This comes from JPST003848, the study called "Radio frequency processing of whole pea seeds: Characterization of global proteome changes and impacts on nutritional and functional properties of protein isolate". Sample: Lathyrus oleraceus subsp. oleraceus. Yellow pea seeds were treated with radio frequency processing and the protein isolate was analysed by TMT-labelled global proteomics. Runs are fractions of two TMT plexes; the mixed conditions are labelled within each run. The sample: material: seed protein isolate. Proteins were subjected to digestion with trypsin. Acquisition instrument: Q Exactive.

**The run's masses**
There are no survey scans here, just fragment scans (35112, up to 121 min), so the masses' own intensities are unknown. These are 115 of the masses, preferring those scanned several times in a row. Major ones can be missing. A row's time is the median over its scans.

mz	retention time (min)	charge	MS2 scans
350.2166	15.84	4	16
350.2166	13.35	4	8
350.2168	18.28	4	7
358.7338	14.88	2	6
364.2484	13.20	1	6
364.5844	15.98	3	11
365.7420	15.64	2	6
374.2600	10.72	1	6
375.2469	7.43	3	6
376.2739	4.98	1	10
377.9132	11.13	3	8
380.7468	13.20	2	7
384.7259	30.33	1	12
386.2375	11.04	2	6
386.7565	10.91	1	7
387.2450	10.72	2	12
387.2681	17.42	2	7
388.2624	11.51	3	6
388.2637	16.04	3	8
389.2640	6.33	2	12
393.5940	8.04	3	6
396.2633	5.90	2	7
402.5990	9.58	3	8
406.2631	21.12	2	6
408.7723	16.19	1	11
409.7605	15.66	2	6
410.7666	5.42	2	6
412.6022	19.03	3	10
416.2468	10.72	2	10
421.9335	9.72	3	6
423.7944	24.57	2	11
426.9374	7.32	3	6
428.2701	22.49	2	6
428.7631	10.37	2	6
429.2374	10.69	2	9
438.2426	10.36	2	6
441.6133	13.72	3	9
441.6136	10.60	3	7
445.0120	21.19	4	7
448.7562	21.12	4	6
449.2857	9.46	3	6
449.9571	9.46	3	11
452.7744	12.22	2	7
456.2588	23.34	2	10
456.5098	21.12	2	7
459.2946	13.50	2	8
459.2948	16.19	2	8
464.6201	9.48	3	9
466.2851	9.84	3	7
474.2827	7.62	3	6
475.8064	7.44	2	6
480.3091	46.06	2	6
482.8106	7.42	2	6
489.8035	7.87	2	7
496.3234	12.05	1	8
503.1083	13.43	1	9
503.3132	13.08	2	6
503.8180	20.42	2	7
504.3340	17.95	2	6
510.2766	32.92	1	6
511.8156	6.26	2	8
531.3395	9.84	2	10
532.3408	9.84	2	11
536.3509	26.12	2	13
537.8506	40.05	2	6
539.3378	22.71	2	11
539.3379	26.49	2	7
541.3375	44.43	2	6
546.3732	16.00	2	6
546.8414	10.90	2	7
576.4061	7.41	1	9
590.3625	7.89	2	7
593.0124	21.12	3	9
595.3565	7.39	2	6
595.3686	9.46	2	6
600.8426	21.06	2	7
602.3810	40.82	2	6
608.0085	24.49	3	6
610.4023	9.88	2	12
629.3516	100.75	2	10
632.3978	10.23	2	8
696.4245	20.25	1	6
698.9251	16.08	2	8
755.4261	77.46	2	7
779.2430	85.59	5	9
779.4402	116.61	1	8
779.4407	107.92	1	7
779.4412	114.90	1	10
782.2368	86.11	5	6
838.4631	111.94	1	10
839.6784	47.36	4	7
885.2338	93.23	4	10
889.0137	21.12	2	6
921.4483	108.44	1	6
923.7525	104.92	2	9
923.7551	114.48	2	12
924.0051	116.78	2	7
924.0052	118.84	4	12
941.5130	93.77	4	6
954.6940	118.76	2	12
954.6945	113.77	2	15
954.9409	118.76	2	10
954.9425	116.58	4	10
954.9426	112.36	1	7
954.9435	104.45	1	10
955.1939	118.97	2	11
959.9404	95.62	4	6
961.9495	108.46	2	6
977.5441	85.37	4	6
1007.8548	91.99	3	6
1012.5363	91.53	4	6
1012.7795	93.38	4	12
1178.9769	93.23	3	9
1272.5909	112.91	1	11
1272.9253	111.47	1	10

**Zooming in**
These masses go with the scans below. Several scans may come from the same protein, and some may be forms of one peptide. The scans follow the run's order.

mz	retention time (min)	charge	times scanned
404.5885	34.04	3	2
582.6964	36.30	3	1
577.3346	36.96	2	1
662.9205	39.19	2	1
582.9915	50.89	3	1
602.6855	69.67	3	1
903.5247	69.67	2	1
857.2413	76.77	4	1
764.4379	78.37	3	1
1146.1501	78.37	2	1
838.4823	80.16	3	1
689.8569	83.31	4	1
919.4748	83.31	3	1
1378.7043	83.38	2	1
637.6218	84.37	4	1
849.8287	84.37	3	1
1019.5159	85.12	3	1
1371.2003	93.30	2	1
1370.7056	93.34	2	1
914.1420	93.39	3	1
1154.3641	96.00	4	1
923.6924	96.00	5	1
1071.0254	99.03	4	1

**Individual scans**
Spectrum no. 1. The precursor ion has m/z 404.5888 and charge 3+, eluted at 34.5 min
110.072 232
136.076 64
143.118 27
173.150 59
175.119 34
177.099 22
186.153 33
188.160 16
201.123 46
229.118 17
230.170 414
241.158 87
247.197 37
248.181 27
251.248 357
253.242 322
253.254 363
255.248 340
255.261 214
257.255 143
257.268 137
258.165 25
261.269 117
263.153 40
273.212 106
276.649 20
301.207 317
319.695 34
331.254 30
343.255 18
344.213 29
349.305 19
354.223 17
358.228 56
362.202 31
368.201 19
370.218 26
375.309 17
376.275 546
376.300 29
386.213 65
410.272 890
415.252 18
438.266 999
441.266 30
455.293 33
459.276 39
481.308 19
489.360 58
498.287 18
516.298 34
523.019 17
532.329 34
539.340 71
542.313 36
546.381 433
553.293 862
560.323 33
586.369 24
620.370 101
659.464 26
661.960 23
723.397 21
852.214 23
Top candidate: (+229.16)-AHDLGLK(+229.16)
Estimated confidence: almost certain, 99%
Competing matches: nothing close
Peak labels: 110.072 imm. H, 201.123 internal DL-CO, 229.118 internal DL, 230.170 tag ion, 273.212 a1, 301.207 b1, 362.202 b5 2+, 376.275 y1, 410.272 a2, 438.266 b2, 489.360 y2, 546.381 y3, 553.293 b3, 659.464 y4, 723.397 b5

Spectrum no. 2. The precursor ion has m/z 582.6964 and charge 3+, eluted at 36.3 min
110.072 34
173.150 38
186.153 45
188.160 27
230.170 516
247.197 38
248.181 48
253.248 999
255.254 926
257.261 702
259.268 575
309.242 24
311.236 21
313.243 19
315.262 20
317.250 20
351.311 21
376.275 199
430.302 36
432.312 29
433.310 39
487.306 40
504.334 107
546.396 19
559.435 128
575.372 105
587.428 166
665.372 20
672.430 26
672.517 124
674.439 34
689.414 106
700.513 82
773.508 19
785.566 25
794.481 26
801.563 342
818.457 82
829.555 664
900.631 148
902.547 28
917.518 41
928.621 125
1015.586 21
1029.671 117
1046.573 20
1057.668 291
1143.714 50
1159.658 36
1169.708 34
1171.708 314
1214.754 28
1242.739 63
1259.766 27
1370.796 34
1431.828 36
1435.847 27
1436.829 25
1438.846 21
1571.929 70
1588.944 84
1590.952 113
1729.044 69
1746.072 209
Top candidate: (+229.16)-K(+229.16)LEVENAQK(+229.16)
Estimated confidence: almost certain, 99%
Competing matches: nothing close
Peak labels: 230.170 tag ion, 376.275 y1, 487.306 y2-NH3, 504.334 y2, 559.435 a1, 575.372 y3, 587.428 b1, 672.517 a2, 689.414 y4, 700.513 b2, 801.563 a3, 818.457 y5, 829.555 b3, 900.631 a4, 917.518 y6, 928.621 b4, 1029.671 a5, 1046.573 y7, 1057.668 b5, 1143.714 a6, 1159.658 y8, 1171.708 b6, 1214.754 a7, 1242.739 b7, 1370.796 b8, 1746.072 parent

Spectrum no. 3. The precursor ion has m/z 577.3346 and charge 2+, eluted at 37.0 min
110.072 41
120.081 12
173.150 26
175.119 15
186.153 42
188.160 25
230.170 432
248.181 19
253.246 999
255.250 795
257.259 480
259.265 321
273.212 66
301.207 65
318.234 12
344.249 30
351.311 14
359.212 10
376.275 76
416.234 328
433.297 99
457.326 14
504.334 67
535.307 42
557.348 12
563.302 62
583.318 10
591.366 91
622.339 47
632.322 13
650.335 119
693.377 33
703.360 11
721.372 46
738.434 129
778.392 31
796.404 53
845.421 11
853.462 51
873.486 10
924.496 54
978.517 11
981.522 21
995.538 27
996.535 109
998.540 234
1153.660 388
Top candidate: (+229.16)-ADFSAGK(+229.16)
Estimated confidence: almost certain, 99%
Competing matches: nothing close
Peak labels: 120.081 imm. F, 230.170 tag ion, 273.212 a1, 301.207 b1, 376.275 y1, 416.234 b2, 433.297 y2, 504.334 y3, 535.307 a3, 563.302 b3, 591.366 y4, 622.339 a4, 632.322 b4-H2O, 650.335 b4, 693.377 a5, 703.360 b5-H2O, 721.372 b5, 738.434 y5, 778.392 b6, 853.462 y6, 1153.660 parent

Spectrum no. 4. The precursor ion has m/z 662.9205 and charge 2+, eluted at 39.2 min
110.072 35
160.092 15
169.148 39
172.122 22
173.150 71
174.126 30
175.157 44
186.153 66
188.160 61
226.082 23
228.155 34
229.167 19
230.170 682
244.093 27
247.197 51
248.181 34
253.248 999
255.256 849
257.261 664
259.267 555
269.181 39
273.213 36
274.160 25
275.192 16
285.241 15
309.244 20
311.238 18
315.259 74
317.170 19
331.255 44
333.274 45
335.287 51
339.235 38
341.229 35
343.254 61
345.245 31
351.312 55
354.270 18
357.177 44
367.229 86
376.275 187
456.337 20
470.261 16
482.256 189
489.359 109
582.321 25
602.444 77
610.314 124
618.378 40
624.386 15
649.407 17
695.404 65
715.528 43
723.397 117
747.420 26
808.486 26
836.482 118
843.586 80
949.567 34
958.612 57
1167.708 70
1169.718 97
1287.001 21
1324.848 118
Top candidate: (+229.16)-HDQLLIK(+229.16)
Estimated confidence: almost certain, 99%
Competing matches: nothing close
Peak labels: 110.072 imm. H, 230.170 tag ion, 339.235 a1, 367.229 b1, 376.275 y1, 482.256 b2, 489.359 y2, 582.321 a3, 602.444 y3, 610.314 b3, 695.404 a4, 715.528 y4, 723.397 b4, 808.486 a5, 836.482 b5, 843.586 y5, 949.567 b6, 958.612 y6

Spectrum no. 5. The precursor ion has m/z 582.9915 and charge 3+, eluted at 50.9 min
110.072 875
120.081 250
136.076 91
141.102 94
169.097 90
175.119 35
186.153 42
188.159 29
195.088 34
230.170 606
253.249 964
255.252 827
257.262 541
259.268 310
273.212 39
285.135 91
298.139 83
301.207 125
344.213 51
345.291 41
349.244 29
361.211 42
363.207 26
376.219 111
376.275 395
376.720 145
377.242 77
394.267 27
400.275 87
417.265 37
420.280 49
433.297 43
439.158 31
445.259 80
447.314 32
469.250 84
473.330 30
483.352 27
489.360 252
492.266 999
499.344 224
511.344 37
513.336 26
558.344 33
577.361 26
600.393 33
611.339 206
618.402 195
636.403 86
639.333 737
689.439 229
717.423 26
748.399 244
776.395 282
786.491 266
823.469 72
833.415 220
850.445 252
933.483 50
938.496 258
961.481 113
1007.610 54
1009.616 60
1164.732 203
Top candidate: (+229.16)-FDFHGQPAELK(+229.16)
Estimated confidence: almost certain, 99%
Competing matches: nothing close
Peak labels: 110.072 imm. H, 120.081 imm. F, 141.102 internal PA-CO, 169.097 internal PA, 195.088 internal HG, 230.170 tag ion, 285.135 internal FH, 298.139 internal PAE, 349.244 a1, 376.275 y1, 377.242 b1, 489.360 y2, 492.266 b2, 600.393 y3-H2O, 611.339 a3, 618.402 y3, 639.333 b3, 689.439 y4, 748.399 a4, 776.395 b4, 786.491 y5, 833.415 b5, 933.483 a6, 961.481 b6

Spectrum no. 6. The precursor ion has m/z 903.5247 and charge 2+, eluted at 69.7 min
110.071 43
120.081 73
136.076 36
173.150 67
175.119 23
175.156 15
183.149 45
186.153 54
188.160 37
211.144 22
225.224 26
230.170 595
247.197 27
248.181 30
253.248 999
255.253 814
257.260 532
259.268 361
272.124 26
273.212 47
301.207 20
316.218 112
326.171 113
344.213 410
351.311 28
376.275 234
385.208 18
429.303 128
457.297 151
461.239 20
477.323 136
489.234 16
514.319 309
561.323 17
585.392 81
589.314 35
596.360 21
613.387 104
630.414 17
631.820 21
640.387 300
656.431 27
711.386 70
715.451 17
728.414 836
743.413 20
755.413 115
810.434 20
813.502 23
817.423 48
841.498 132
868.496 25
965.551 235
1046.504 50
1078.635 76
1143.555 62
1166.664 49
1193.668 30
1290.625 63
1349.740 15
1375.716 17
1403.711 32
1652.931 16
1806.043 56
Top candidate: (+229.16)-NLGVDLPIDYTK(+229.16)
Estimated confidence: almost certain, 99%
Competing matches: nothing close
Peak labels: 136.076 imm. Y, 183.149 internal LP-CO, 211.144 internal LP, 230.170 tag ion, 272.124 internal GVD, 316.218 a1, 326.171 internal DLP, 344.213 b1, 376.275 y1, 385.208 internal LGVD, 429.303 a2, 457.297 b2, 477.323 y2, 489.234 internal PIDY, 514.319 b3, 585.392 a4, 596.360 b4-NH3, 613.387 b4, 640.387 y3, 711.386 b5-NH3, 728.414 b5, 755.413 y4, 813.502 a6, 841.498 b6, 868.496 y5, 965.551 y6, 1078.635 y7, 1166.664 b9, 1193.668 y8, 1349.740 y10, 1806.043 parent

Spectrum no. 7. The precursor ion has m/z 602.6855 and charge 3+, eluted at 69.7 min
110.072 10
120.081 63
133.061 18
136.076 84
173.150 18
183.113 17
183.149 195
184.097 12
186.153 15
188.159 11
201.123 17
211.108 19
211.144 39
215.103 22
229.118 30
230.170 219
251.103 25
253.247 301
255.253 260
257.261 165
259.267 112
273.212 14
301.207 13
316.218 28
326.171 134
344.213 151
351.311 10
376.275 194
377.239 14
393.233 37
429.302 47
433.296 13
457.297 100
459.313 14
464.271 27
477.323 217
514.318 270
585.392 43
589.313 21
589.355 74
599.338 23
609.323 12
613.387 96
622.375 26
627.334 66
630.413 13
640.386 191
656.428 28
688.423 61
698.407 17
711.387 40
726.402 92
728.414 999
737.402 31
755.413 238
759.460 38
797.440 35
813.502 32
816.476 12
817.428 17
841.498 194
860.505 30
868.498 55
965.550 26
Same neutral mass as scan 6, at another charge and at about the same time. Shared peaks include that scan's b5, b6, y1, y2, y3, y4, y5 and y6.
Top candidate: (+229.16)-NLGVDLPIDYTK(+229.16)
Estimated confidence: almost certain, 99%
Competing matches: nothing close
Peak labels: 136.076 imm. Y, 183.149 internal LP-CO, 201.123 internal DL-CO, 211.144 internal LP, 215.103 internal VD, 229.118 internal DL, 230.170 tag ion, 316.218 a1, 326.171 internal DLP, 344.213 b1, 376.275 y1, 429.302 a2, 457.297 b2, 459.313 y2-H2O, 477.323 y2, 514.318 b3, 585.392 a4, 613.387 b4, 622.375 y3-H2O, 640.386 y3, 711.387 b5-NH3, 728.414 b5, 737.402 y4-H2O, 755.413 y4, 813.502 a6, 841.498 b6, 868.498 y5, 965.550 y6

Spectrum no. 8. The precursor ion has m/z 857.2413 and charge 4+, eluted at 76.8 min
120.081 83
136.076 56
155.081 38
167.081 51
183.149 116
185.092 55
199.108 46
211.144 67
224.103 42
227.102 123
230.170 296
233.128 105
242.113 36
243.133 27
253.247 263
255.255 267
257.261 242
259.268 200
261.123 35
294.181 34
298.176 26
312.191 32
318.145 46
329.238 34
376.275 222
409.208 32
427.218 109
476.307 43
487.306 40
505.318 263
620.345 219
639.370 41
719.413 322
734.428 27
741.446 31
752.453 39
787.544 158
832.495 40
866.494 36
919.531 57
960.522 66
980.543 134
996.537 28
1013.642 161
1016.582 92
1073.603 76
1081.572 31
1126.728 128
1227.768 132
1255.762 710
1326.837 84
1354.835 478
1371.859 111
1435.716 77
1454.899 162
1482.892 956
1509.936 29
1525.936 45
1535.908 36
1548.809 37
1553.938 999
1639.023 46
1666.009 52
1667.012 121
Top candidate: (+229.16)-SIK(+229.16)PELEVQAIPITDPYGPSIVDEK(+229.16)
Estimated confidence: almost certain, 99%
Competing matches: nothing close
Peak labels: 136.076 imm. Y, 155.081 internal GP, 167.081 internal PS-H2O, 183.149 internal IP-CO, 185.092 internal PS, 199.108 internal PE-CO, 211.144 internal IP, 224.103 internal GPS-H2O, 227.102 internal PE, 230.170 tag ion, 233.128 internal PY-CO, 242.113 internal GPS, 243.133 internal EL, 261.123 internal PY, 294.181 internal PIT-H2O, 298.176 internal PSI, 312.191 internal PIT, 318.145 internal PYG, 376.275 y1, 427.218 internal PITD, 487.306 y2-H2O, 505.318 y2, 620.345 y3, 719.413 y4, 787.544 b3, 832.495 y5, 919.531 y6, 1013.642 b5, 1016.582 y7, 1073.603 y8, 1126.728 b6, 1227.768 a7, 1255.762 b7, 1326.837 a8, 1354.835 b8, 1454.899 a9, 1482.892 b9, 1525.936 a10, 1535.908 b10-H2O, 1553.938 b10, 1639.023 a11, 1667.012 b11

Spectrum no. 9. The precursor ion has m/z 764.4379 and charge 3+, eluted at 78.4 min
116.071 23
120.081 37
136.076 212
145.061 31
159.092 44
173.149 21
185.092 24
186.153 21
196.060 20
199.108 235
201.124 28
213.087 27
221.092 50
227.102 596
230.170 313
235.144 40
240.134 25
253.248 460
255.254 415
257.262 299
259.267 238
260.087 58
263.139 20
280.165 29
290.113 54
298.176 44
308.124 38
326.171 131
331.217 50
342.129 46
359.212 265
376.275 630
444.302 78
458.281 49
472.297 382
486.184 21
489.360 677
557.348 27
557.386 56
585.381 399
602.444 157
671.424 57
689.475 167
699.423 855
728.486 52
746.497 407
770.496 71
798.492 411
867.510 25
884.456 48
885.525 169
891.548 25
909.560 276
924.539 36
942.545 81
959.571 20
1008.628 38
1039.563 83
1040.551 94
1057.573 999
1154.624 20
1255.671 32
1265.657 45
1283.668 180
Top candidate: (+229.16)-ELLNVSGDPEVYGSLLK(+229.16)
Estimated confidence: almost certain, 99%
Competing matches: nothing close
Peak labels: 136.076 imm. Y, 145.061 internal SG, 185.092 internal DP-CO, 199.108 internal PE-CO, 201.124 internal SL, 213.087 internal DP, 221.092 internal YG, 227.102 internal PE, 230.170 tag ion, 235.144 internal VY-CO, 260.087 internal SGD, 263.139 internal VY, 290.113 internal YGS-H2O, 308.124 internal YGS, 326.171 internal PEV, 331.217 a1, 342.129 internal DPE, 359.212 b1, 376.275 y1, 444.302 a2, 472.297 b2, 489.360 y2, 557.386 a3, 585.381 b3, 602.444 y3, 671.424 a4, 689.475 y4, 699.423 b4, 728.486 y5-H2O, 746.497 y5, 770.496 a5, 798.492 b5, 867.510 b6-H2O, 885.525 b6, 891.548 y6-H2O, 909.560 y6, 924.539 b7-H2O, 942.545 b7, 1008.628 y7, 1039.563 b8-H2O, 1040.551 b8-NH3, 1057.573 b8, 1154.624 b9, 1255.671 a10, 1265.657 b10-H2O, 1283.668 b10

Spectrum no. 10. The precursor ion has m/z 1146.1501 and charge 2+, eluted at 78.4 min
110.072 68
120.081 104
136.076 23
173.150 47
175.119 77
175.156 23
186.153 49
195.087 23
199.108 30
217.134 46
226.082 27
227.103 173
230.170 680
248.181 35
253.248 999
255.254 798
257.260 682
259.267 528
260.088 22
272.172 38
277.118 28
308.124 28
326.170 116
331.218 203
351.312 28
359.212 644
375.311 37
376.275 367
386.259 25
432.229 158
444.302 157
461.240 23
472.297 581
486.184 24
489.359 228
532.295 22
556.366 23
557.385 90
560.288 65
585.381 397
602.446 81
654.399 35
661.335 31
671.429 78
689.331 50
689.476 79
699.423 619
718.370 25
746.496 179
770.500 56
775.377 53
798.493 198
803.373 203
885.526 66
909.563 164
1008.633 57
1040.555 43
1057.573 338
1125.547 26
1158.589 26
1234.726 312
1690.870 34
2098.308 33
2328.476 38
Same neutral mass as scan 9, at another charge and at about the same time. Shared peaks include scan 9's b8, y1, y2, y3, y4, y5, y6 and y7.
Top candidate: (+229.16)-ELLNVSGDPEVYGSLLK(+229.16)
Estimated confidence: almost certain, 99%
Competing matches: nothing close
Peak labels: 136.076 imm. Y, 199.108 internal PE-CO, 227.103 internal PE, 230.170 tag ion, 260.088 internal SGD, 308.124 internal YGS, 326.170 internal PEV, 331.218 a1, 359.212 b1, 376.275 y1, 444.302 a2, 472.297 b2, 489.359 y2, 557.385 a3, 585.381 b3, 602.446 y3, 671.429 a4, 689.476 y4, 699.423 b4, 746.496 y5, 770.500 a5, 798.493 b5, 885.526 b6, 909.563 y6, 1008.633 y7, 1040.555 b8-NH3, 1057.573 b8, 1234.726 y9

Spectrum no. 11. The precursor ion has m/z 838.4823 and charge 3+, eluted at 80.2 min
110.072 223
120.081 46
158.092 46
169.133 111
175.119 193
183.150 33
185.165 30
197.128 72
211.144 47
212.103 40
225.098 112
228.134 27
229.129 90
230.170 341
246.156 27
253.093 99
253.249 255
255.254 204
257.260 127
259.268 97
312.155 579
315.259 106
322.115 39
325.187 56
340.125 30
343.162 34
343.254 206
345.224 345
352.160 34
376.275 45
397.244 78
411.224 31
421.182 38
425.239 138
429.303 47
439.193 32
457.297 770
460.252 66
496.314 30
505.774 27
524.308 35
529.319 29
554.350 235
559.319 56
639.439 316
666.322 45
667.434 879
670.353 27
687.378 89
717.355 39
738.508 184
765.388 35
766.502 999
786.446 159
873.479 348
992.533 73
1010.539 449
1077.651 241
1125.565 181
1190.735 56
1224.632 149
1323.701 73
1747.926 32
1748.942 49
Top candidate: (+229.16)-INPLVPVDLVVDHSVQVDVAR
Estimated confidence: almost certain, 99%
Competing matches: nothing close
Peak labels: 110.072 imm. H, 158.092 y1-NH3, 169.133 internal VP-CO, 175.119 y1, 183.150 internal PL-CO, 197.128 internal VP, 211.144 internal PL, 212.103 internal NP, 225.098 internal HS, 228.134 internal VQ, 229.129 y2-NH3, 230.170 tag ion, 246.156 y2, 253.093 internal DH, 312.155 internal PVD, 315.259 a1, 322.115 internal DHS-H2O, 325.187 internal NPL, 340.125 internal DHS, 343.162 internal QVD, 343.254 b1, 345.224 y3, 352.160 internal VDH, 411.224 internal VPVD, 425.239 internal PVDL, 429.303 a2, 439.193 internal VDHS, 457.297 b2, 460.252 y4, 505.774 y9 2+, 524.308 internal PVDLV, 554.350 b3, 559.319 y5, 639.439 a4, 667.434 b4, 670.353 y6-NH3, 687.378 y6, 738.508 a5, 766.502 b5, 786.446 y7, 873.479 y8, 992.533 y9-H2O, 1010.539 y9, 1077.651 b8, 1125.565 y10, 1190.735 b9, 1224.632 y11, 1323.701 y12, 1747.926 y16, 1748.942 y16 isotope

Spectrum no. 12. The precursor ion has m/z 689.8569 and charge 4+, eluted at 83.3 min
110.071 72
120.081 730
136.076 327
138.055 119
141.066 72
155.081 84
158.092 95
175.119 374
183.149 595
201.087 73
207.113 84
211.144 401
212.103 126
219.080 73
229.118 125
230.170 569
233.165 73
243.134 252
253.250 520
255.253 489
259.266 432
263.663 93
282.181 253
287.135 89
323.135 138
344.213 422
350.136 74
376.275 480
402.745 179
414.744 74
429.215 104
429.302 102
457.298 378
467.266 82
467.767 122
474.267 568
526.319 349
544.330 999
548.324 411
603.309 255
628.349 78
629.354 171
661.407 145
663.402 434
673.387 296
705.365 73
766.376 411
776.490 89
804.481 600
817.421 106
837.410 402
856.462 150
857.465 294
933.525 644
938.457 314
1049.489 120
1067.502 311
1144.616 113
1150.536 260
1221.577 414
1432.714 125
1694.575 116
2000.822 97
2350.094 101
Top candidate: (+229.16)-NLSFIEAASVPLAM(+15.99)ETAYEGLER
Estimated confidence: almost certain, 99%
Competing matches: nothing close
Peak labels: 120.081 imm. F, 136.076 imm. Y, 158.092 y1-NH3, 175.119 y1, 183.149 internal PL-CO, 201.087 internal EA, 211.144 internal PL, 219.080 internal AM(+15.99), 230.170 tag ion, 243.134 internal IE, 282.181 internal PLA, 287.135 y2-NH3, 344.213 b1, 350.136 internal YEG, 429.215 internal PLAM(+15.99), 429.302 a2, 457.298 b2, 474.267 y4, 526.319 b3-H2O, 544.330 b3, 603.309 y5, 673.387 b4-H2O, 766.376 y6, 776.490 a5, 804.481 b5, 837.410 y7, 933.525 b6, 938.457 y8, 1049.489 y9-H2O, 1067.502 y9, 1144.616 b9-H2O, 1150.536 y10-CH4SO, 1221.577 y11-CH4SO

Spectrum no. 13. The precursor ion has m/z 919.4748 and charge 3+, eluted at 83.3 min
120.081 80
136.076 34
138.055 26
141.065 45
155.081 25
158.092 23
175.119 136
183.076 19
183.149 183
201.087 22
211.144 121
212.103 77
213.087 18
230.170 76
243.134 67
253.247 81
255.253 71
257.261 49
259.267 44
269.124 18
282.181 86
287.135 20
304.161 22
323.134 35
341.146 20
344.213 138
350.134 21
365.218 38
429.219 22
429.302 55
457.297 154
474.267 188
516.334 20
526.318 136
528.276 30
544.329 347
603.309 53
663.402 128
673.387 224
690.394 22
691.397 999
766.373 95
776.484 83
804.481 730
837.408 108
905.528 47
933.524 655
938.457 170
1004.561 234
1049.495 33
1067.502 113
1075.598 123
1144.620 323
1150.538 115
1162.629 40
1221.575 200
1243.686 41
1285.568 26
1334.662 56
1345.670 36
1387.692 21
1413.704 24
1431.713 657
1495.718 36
The same neutral mass as scan 12, at another charge and at about the same time. The peaks in common include that scan's b6, y1, y4, y5, y6, y7, y8 and y9.
Top candidate: (+229.16)-NLSFIEAASVPLAM(+15.99)ETAYEGLER
Estimated confidence: almost certain, 99%
Competing matches: nothing close
Peak labels: 120.081 imm. F, 136.076 imm. Y, 158.092 y1-NH3, 175.119 y1, 183.076 internal EA-H2O, 183.149 internal PL-CO, 201.087 internal EA, 211.144 internal PL, 230.170 tag ion, 243.134 internal IE, 282.181 internal PLA, 287.135 y2-NH3, 304.161 y2, 344.213 b1, 350.134 internal YEG, 429.219 internal PLAM(+15.99), 429.302 a2, 457.297 b2, 474.267 y4, 516.334 a3, 526.318 b3-H2O, 544.329 b3, 603.309 y5, 663.402 a4, 673.387 b4-H2O, 691.397 b4, 766.373 y6, 776.484 a5, 804.481 b5, 837.408 y7, 905.528 a6, 933.524 b6, 938.457 y8, 1004.561 b7, 1049.495 y9-H2O, 1067.502 y9, 1075.598 b8, 1144.620 b9-H2O, 1150.538 y10-CH4SO, 1162.629 b9, 1221.575 y11-CH4SO, 1243.686 b10-H2O, 1285.568 y11, 1334.662 y12-CH4SO, 1431.713 y13-CH4SO, 1495.718 y13

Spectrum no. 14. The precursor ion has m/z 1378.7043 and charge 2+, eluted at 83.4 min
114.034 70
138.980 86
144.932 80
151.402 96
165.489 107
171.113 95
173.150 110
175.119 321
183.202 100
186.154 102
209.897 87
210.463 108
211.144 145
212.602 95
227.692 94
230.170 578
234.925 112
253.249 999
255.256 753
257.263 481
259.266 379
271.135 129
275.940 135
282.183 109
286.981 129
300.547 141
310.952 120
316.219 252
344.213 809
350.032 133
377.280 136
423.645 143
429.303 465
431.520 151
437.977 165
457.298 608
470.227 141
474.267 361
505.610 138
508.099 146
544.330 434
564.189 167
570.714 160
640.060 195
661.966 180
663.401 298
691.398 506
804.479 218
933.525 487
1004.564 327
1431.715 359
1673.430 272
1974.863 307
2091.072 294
Same neutral mass as scan 12, at another charge and at about the same time. The peaks in common include that scan's b1, b2, b3, b5, b6, y1 and y4.
Top candidate: (+229.16)-NLSFIEAASVPLAM(+15.99)ETAYEGLER
Estimated confidence: highly likely, 90%
Competing matches: nothing close
Peak labels: 175.119 y1, 230.170 tag ion, 282.183 internal PLA, 316.219 a1, 344.213 b1, 429.303 a2, 457.298 b2, 474.267 y4, 544.330 b3, 663.401 a4, 691.398 b4, 804.479 b5, 933.525 b6, 1004.564 b7, 1431.715 y13-CH4SO

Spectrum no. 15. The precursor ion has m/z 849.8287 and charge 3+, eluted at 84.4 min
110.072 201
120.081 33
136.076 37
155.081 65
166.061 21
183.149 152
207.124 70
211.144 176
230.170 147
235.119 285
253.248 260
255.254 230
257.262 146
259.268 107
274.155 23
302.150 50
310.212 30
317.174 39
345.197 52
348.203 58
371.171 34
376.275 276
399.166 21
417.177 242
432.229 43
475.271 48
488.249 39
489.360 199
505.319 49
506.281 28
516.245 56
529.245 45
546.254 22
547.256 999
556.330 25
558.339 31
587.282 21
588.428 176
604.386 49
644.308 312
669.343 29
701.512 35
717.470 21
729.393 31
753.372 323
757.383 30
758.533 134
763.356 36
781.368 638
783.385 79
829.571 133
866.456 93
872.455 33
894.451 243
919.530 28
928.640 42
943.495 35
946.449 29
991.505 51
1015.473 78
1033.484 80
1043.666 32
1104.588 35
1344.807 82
Top candidate: (+229.16)-DSDPHLPIVPGFDVAGIVIK(+229.16)
Estimated confidence: almost certain, 99%
Competing matches: nothing close
Peak labels: 110.072 imm. H, 120.081 imm. F, 155.081 internal PG, 183.149 internal LP-CO, 207.124 internal PH-CO, 211.144 internal LP, 230.170 tag ion, 235.119 internal PH, 302.150 internal PGF, 310.212 internal PIV, 345.197 b1, 348.203 internal PHL, 376.275 y1, 417.177 internal PGFD, 432.229 b2, 489.360 y2, 516.245 internal PGFDV, 529.245 b3-H2O, 547.256 b3, 558.339 internal PHLPI, 587.282 internal PGFDVA, 588.428 y3, 644.308 b4, 701.512 y4, 753.372 a5, 758.533 y5, 763.356 b5-H2O, 781.368 b5, 829.571 y6, 866.456 a6, 894.451 b6, 928.640 y7, 991.505 b7, 1043.666 y8, 1104.588 b8, 1344.807 y11
Probable co-eluting peptide: (+229.16)-FEYNYSIVGGVGISDIVEK(+229.16), 3+, precursor 849.80. Ions: 505.319 y2, 506.281 b2, 604.386 y3, 669.343 b3, 717.470 y4, 783.385 b4, 919.530 y6, 946.449 b5, 1033.484 b6

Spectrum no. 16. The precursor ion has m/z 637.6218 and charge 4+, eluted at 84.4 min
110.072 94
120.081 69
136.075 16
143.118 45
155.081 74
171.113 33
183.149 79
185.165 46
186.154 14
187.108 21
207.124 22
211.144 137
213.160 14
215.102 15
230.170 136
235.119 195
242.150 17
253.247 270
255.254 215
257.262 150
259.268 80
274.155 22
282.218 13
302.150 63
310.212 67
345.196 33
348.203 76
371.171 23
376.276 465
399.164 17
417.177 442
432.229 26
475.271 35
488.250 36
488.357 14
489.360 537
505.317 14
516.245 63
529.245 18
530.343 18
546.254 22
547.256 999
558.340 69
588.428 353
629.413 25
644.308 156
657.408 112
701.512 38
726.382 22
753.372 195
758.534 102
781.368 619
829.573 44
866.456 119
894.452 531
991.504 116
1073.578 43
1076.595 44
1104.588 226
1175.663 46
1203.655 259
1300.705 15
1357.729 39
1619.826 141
The same neutral mass as scan 15, in a different charge state and at about the same time. Shared peaks include scan 15's b7, b8, y1, y2, y3, y4, y5 and y6.
Top candidate: (+229.16)-DSDPHLPIVPGFDVAGIVIK(+229.16)
Estimated confidence: almost certain, 99%
Competing matches: nothing close
Peak labels: 110.072 imm. H, 120.081 imm. F, 143.118 internal VA-CO, 155.081 internal PG, 171.113 internal VA, 183.149 internal LP-CO, 185.165 internal IV-CO, 187.108 internal DV-CO, 207.124 internal PH-CO, 211.144 internal LP, 213.160 internal IV, 215.102 internal DV, 230.170 tag ion, 235.119 internal PH, 242.150 internal AGI, 302.150 internal PGF, 310.212 internal PIV, 345.196 b1, 348.203 internal PHL, 376.276 y1, 417.177 internal PGFD, 432.229 b2, 489.360 y2, 516.245 internal PGFDV, 529.245 b3-H2O, 547.256 b3, 558.340 internal PHLPI, 588.428 y3, 644.308 b4, 657.408 internal PHLPIV, 701.512 y4, 753.372 a5, 758.534 y5, 781.368 b5, 829.573 y6, 866.456 a6, 894.452 b6, 991.504 b7, 1076.595 a8, 1104.588 b8, 1175.663 a9, 1203.655 b9, 1300.705 b10, 1357.729 b11, 1619.826 b13

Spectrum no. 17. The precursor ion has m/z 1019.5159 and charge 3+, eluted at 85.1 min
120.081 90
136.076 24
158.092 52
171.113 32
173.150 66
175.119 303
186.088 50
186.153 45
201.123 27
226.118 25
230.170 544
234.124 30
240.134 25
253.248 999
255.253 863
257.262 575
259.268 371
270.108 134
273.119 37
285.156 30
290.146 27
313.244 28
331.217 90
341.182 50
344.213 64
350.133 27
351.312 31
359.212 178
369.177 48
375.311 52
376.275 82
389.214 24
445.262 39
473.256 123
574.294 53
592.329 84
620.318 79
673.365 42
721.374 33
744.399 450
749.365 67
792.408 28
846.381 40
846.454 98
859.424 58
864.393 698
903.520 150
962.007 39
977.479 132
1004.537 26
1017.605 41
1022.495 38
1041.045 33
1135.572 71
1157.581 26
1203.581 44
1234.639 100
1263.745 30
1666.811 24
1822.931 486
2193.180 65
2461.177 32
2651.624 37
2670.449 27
Top candidate: (+229.16)-ENFEDLPEK(+229.16)FDVIYDAVGQVDR
Estimated confidence: highly likely, 90%
Competing matches: nothing close
Peak labels: 120.081 imm. F, 136.076 imm. Y, 158.092 y1-NH3, 171.113 internal AV, 175.119 y1, 186.088 internal GQ, 230.170 tag ion, 273.119 y2-NH3, 285.156 internal VGQ, 290.146 y2, 331.217 a1, 350.133 internal YDA, 359.212 b1, 389.214 y3, 445.262 a2, 473.256 b2, 574.294 y5, 592.329 a3, 620.318 b3, 673.365 y6, 721.374 a4, 744.399 y7, 749.365 b4, 846.381 b5-H2O, 846.454 internal PEK(+229.16)FD, 859.424 y8, 864.393 b5, 977.479 b6, 1022.495 y9, 1135.572 y10, 1203.581 b8, 1234.639 y11, 1822.931 b11, 2193.180 y17

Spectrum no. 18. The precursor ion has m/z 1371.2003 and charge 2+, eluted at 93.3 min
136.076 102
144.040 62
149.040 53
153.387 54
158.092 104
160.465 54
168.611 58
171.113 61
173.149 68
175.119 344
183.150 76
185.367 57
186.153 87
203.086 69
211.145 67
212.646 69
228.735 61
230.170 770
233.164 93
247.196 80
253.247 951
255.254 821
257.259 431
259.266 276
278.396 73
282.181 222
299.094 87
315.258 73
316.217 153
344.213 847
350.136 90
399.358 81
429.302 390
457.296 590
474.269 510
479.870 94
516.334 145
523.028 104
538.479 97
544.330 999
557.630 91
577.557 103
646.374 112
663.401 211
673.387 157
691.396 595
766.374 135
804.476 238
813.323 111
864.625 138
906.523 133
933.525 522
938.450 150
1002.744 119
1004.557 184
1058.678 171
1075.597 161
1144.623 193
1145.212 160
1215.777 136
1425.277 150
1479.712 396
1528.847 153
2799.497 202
Top candidate: (+229.16)-NLSFIEAASVPLAMETAYEGLER selected as M+1
Estimated confidence: almost certain, 99%
Competing matches: nothing close
Peak labels: 136.076 imm. Y, 158.092 y1-NH3, 171.113 internal GL, 175.119 y1, 183.150 internal PL-CO, 203.086 internal AM, 211.145 internal PL, 230.170 tag ion, 282.181 internal PLA, 316.217 a1, 344.213 b1, 350.136 internal YEG, 429.302 a2, 457.296 b2, 474.269 y4, 516.334 a3, 544.330 b3, 663.401 a4, 673.387 b4-H2O, 691.396 b4, 766.374 y6, 804.476 b5, 933.525 b6, 938.450 y8, 1004.557 b7, 1075.597 b8, 1144.623 b9-H2O, 1479.712 y13

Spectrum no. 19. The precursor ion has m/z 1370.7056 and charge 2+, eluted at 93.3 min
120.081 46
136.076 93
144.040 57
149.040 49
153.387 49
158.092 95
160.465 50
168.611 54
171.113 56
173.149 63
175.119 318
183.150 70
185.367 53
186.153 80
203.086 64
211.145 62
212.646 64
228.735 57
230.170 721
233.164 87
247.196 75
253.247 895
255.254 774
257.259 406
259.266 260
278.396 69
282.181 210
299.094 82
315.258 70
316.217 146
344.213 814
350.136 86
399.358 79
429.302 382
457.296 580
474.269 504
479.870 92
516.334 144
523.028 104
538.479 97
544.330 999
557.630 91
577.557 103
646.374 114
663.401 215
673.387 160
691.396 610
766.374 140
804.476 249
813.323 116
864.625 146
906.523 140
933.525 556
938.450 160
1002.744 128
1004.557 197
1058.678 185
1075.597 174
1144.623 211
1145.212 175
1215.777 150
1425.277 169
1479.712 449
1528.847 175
Against scan 14, the neutral mass is about 16.00 Da lighter. The peaks in common include scan 14's b2, b3, b4, b5, b6, b7, y1 and y4.
Top candidate: (+229.16)-NLSFIEAASVPLAMETAYEGLER
Estimated confidence: almost certain, 99%
Competing matches: nothing close
Peak labels: 120.081 imm. F, 136.076 imm. Y, 158.092 y1-NH3, 171.113 internal GL, 175.119 y1, 183.150 internal PL-CO, 203.086 internal AM, 211.145 internal PL, 230.170 tag ion, 282.181 internal PLA, 316.217 a1, 344.213 b1, 350.136 internal YEG, 429.302 a2, 457.296 b2, 474.269 y4, 516.334 a3, 544.330 b3, 663.401 a4, 673.387 b4-H2O, 691.396 b4, 766.374 y6, 804.476 b5, 933.525 b6, 938.450 y8, 1004.557 b7, 1075.597 b8, 1144.623 b9-H2O, 1479.712 y13

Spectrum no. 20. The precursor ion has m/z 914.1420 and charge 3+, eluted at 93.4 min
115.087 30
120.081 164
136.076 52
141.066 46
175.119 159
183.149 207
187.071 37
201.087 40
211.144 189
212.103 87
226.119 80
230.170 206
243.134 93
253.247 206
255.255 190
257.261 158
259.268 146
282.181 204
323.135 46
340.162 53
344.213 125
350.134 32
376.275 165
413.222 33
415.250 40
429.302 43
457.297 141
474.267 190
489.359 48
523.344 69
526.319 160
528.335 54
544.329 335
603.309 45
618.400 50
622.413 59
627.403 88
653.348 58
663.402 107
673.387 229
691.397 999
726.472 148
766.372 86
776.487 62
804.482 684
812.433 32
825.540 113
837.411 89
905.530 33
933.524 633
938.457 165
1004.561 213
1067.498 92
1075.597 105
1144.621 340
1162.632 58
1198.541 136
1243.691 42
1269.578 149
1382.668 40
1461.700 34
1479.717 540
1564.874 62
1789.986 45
Same neutral mass as scan 19, at another charge and at about the same time. Recurring here: that scan's b6, b7, b8, y1, y4, y6, y8 and y13.
Top candidate: (+229.16)-NLSFIEAASVPLAMETAYEGLER
Estimated confidence: almost certain, 99%
Competing matches: nothing close
Peak labels: 120.081 imm. F, 136.076 imm. Y, 175.119 y1, 183.149 internal PL-CO, 187.071 internal EG, 201.087 internal EA, 211.144 internal PL, 230.170 tag ion, 243.134 internal IE, 282.181 internal PLA, 344.213 b1, 350.134 internal YEG, 413.222 internal PLAM, 429.302 a2, 457.297 b2, 474.267 y4, 526.319 b3-H2O, 544.329 b3, 603.309 y5, 663.402 a4, 673.387 b4-H2O, 691.397 b4, 766.372 y6, 776.487 a5, 804.482 b5, 837.411 y7, 905.530 a6, 933.524 b6, 938.457 y8, 1004.561 b7, 1067.498 y9, 1075.597 b8, 1144.621 b9-H2O, 1162.632 b9, 1198.541 y10, 1243.691 b10-H2O, 1269.578 y11, 1382.668 y12, 1461.700 y13-H2O, 1479.717 y13
Probable co-eluting peptide: (+229.16)-FFEITPEK(+229.16)NPQLQDLDIFVNSVEIK(+229.16), 4+, precursor 913.52. Ions: 376.275 y1, 489.359 y2, 618.400 y3, 653.348 b3, 1564.874 b9, 1789.986 b11

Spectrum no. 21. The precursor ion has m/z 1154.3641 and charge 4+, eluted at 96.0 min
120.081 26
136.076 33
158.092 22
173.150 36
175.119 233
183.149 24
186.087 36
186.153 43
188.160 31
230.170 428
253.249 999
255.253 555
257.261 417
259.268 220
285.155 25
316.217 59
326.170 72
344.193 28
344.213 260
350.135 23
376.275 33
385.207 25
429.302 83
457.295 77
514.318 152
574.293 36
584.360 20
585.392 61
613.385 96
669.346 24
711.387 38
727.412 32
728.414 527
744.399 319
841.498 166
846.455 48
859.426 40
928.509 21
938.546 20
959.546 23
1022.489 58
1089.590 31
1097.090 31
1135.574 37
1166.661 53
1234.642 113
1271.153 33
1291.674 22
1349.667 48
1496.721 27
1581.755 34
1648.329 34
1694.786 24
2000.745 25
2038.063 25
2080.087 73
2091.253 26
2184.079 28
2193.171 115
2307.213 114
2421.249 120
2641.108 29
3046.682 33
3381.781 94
Relative to scan 17, this peptide measures about 1557.90 Da heavier. Recurring here: that scan's y1, y5, y7, y8, y9, y10, y11 and y17.
Top candidate: (+229.16)-NLGVDLPIDYTK(+229.16)ENFEDLPEK(+229.16)FDVIYDAVGQVDR
Estimated confidence: almost certain, 99%
Competing matches: nothing close
Peak labels: 120.081 imm. F, 136.076 imm. Y, 158.092 y1-NH3, 175.119 y1, 186.087 internal GQ, 230.170 tag ion, 285.155 internal VGQ, 316.217 a1, 326.170 internal DLP, 344.213 b1, 350.135 internal YDA, 385.207 internal LGVD, 429.302 a2, 457.295 b2, 514.318 b3, 574.293 y5, 584.360 internal PEK(+229.16), 585.392 a4, 613.385 b4, 711.387 b5-NH3, 728.414 b5, 744.399 y7, 841.498 b6, 846.455 internal PEK(+229.16)FD, 859.426 y8, 938.546 b7, 1022.489 y9, 1089.590 b15 2+, 1097.090 y17 2+, 1135.574 y10, 1166.661 b9, 1234.642 y11, 1349.667 y12, 2080.087 y16, 2193.171 y17, 2307.213 b16

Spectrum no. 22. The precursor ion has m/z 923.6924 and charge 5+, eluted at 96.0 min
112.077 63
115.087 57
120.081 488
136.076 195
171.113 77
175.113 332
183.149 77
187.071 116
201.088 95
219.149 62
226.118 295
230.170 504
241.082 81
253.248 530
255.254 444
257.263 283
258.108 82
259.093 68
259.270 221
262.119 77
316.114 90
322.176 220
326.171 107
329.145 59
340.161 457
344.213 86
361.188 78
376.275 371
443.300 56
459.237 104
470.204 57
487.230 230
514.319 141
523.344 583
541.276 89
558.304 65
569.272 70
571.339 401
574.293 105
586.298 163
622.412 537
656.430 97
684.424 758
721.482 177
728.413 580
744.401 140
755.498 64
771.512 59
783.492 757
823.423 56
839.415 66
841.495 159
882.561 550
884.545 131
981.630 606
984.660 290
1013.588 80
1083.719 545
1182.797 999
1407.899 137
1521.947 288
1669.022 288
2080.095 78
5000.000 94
The same neutral mass as scan 21, at another charge and at about the same time. Shared peaks include scan 21's b1, b3, b5, b6, y5, y7 and y16.
Top candidate: (+229.16)-NLGVDLPIDYTK(+229.16)ENFEDLPEK(+229.16)FDVIYDAVGQVDR
Estimated confidence: about even, 60%
Competing matches: nothing close
Peak labels: 120.081 imm. F, 136.076 imm. Y, 230.170 tag ion, 344.213 b1, 514.319 b3, 574.293 y5, 728.413 b5, 744.401 y7, 841.495 b6, 2080.095 y16

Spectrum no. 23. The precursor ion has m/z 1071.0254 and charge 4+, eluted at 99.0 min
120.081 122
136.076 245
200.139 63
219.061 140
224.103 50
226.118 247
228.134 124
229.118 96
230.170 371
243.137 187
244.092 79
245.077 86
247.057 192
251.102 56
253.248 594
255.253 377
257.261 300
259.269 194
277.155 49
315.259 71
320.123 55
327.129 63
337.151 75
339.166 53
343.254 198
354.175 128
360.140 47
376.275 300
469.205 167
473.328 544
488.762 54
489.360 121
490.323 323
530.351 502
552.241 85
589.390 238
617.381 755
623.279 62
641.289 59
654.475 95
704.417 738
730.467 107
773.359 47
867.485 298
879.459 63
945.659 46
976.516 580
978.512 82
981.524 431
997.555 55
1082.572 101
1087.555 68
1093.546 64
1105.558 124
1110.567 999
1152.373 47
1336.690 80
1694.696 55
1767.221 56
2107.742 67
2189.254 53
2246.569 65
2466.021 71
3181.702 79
Top candidate: [+229.1629]-LFVDYNEPQQDTAYSSYLELNLDEVEPC[+45.9877]ISGPK[+229.1629]
Estimated confidence: highly likely, 90%
Competing matches: nothing close
Peak labels: 120.081 imm. F, 136.076 imm. Y, 200.139 internal LN-CO, 219.061 internal PC[+45.9877]-CO, 226.118 internal PQ, 228.134 internal LN, 229.118 internal LD, 230.170 tag ion, 244.092 internal NE, 245.077 internal DE, 247.057 internal PC[+45.9877], 251.102 internal YS, 277.155 internal YL, 315.259 a1, 343.254 b1, 354.175 internal PQQ, 360.140 internal PC[+45.9877]I, 376.275 y1, 469.205 internal NEPQ, 473.328 y2, 488.762 y7 2+, 490.323 b2, 530.351 y3, 589.390 b3, 617.381 y4, 641.289 internal PQQDTA, 704.417 b4, 730.467 y5, 867.485 b5, 879.459 y6, 976.516 y7, 981.524 b6, 1082.572 a7, 1087.555 y8-H2O, 1093.546 b7-NH3, 1105.558 y8, 1110.567 b7

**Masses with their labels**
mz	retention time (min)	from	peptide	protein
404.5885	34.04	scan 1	(+229.16)-AHDLGLK(+229.16)	Aconitate hydratase (A0A9D5ANQ8)
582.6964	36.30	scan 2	(+229.16)-K(+229.16)LEVENAQK(+229.16)	Cytidyltransferase-like domain-containing protein (A0A9D4YHA1)
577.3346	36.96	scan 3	(+229.16)-ADFSAGK(+229.16)	Enoyl reductase (ER) domain-containing protein (A0A9D5BI80)
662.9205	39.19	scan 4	(+229.16)-HDQLLIK(+229.16)	Enoyl reductase (ER) domain-containing protein (A0A9D5BI80)
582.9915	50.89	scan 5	(+229.16)-FDFHGQPAELK(+229.16)	Aconitate hydratase (A0A9D5ANQ8)
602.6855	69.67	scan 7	(+229.16)-NLGVDLPIDYTK(+229.16)	Enoyl reductase (ER) domain-containing protein (A0A9D5BI80)
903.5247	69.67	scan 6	(+229.16)-NLGVDLPIDYTK(+229.16)	Enoyl reductase (ER) domain-containing protein (A0A9D5BI80)
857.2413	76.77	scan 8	(+229.16)-SIK(+229.16)PELEVQAIPITDPYGPSIVDEK(+229.16)	Cytidyltransferase-like domain-containing protein (A0A9D4YHA1)
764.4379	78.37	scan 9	(+229.16)-ELLNVSGDPEVYGSLLK(+229.16)	V-type proton ATPase subunit E1 (A0A9D5B8X4)
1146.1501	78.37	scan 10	(+229.16)-ELLNVSGDPEVYGSLLK(+229.16)	V-type proton ATPase subunit E1 (A0A9D5B8X4)
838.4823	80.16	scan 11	(+229.16)-INPLVPVDLVVDHSVQVDVAR	Aconitate hydratase (A0A9D5ANQ8)
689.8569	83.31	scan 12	(+229.16)-NLSFIEAASVPLAM(+15.99)ETAYEGLER	Enoyl reductase (ER) domain-containing protein (A0A9D5BI80)
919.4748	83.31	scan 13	(+229.16)-NLSFIEAASVPLAM(+15.99)ETAYEGLER	Enoyl reductase (ER) domain-containing protein (A0A9D5BI80)
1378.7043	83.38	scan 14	(+229.16)-NLSFIEAASVPLAM(+15.99)ETAYEGLER	Enoyl reductase (ER) domain-containing protein (A0A9D5BI80)
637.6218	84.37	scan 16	(+229.16)-DSDPHLPIVPGFDVAGIVIK(+229.16)	Enoyl reductase (ER) domain-containing protein (A0A9D5BI80)
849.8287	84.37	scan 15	(+229.16)-DSDPHLPIVPGFDVAGIVIK(+229.16)	Enoyl reductase (ER) domain-containing protein (A0A9D5BI80)
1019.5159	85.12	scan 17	(+229.16)-ENFEDLPEK(+229.16)FDVIYDAVGQVDR	Enoyl reductase (ER) domain-containing protein (A0A9D5BI80)
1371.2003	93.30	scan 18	(+229.16)-NLSFIEAASVPLAMETAYEGLER selected as M+1	Enoyl reductase (ER) domain-containing protein (A0A9D5BI80)
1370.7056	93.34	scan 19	(+229.16)-NLSFIEAASVPLAMETAYEGLER	Enoyl reductase (ER) domain-containing protein (A0A9D5BI80)
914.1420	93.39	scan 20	(+229.16)-NLSFIEAASVPLAMETAYEGLER	Enoyl reductase (ER) domain-containing protein (A0A9D5BI80)
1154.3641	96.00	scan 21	(+229.16)-NLGVDLPIDYTK(+229.16)ENFEDLPEK(+229.16)FDVIYDAVGQVDR	Enoyl reductase (ER) domain-containing protein (A0A9D5BI80)
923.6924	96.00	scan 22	(+229.16)-NLGVDLPIDYTK(+229.16)ENFEDLPEK(+229.16)FDVIYDAVGQVDR (uncertain)	Enoyl reductase (ER) domain-containing protein (A0A9D5BI80), if the peptide is right
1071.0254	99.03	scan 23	[+229.1629]-LFVDYNEPQQDTAYSSYLELNLDEVEPC[+45.9877]ISGPK[+229.1629]	Aconitate hydratase (A0A9D5ANQ8)

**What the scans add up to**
- Scans 1, 5, 11 and 23: 4 peptides of Aconitate hydratase (KIW84_057354, A0A9D5ANQ8). These scans cover residues 214-234, 442-474, 515-525 and 556-562 of its 994 residues.
- Scans 2 and 8: 2 peptides of Cytidyltransferase-like domain-containing protein (KIW84_024595, A0A9D4YHA1). These scans cover residues 85-109 and 162-170 of its 178 residues.
- Scans 3, 4, 6, 7, 12, 13, 14, 15, 16, 17, 18, 19, 20 and 21: 7 peptides of Enoyl reductase (ER) domain-containing protein (KIW84_012628, A0A9D5BI80). These scans cover residues 47-53, 73-92, 141-170 and 212-245 of its 328 residues. Scan 22 may belong here too.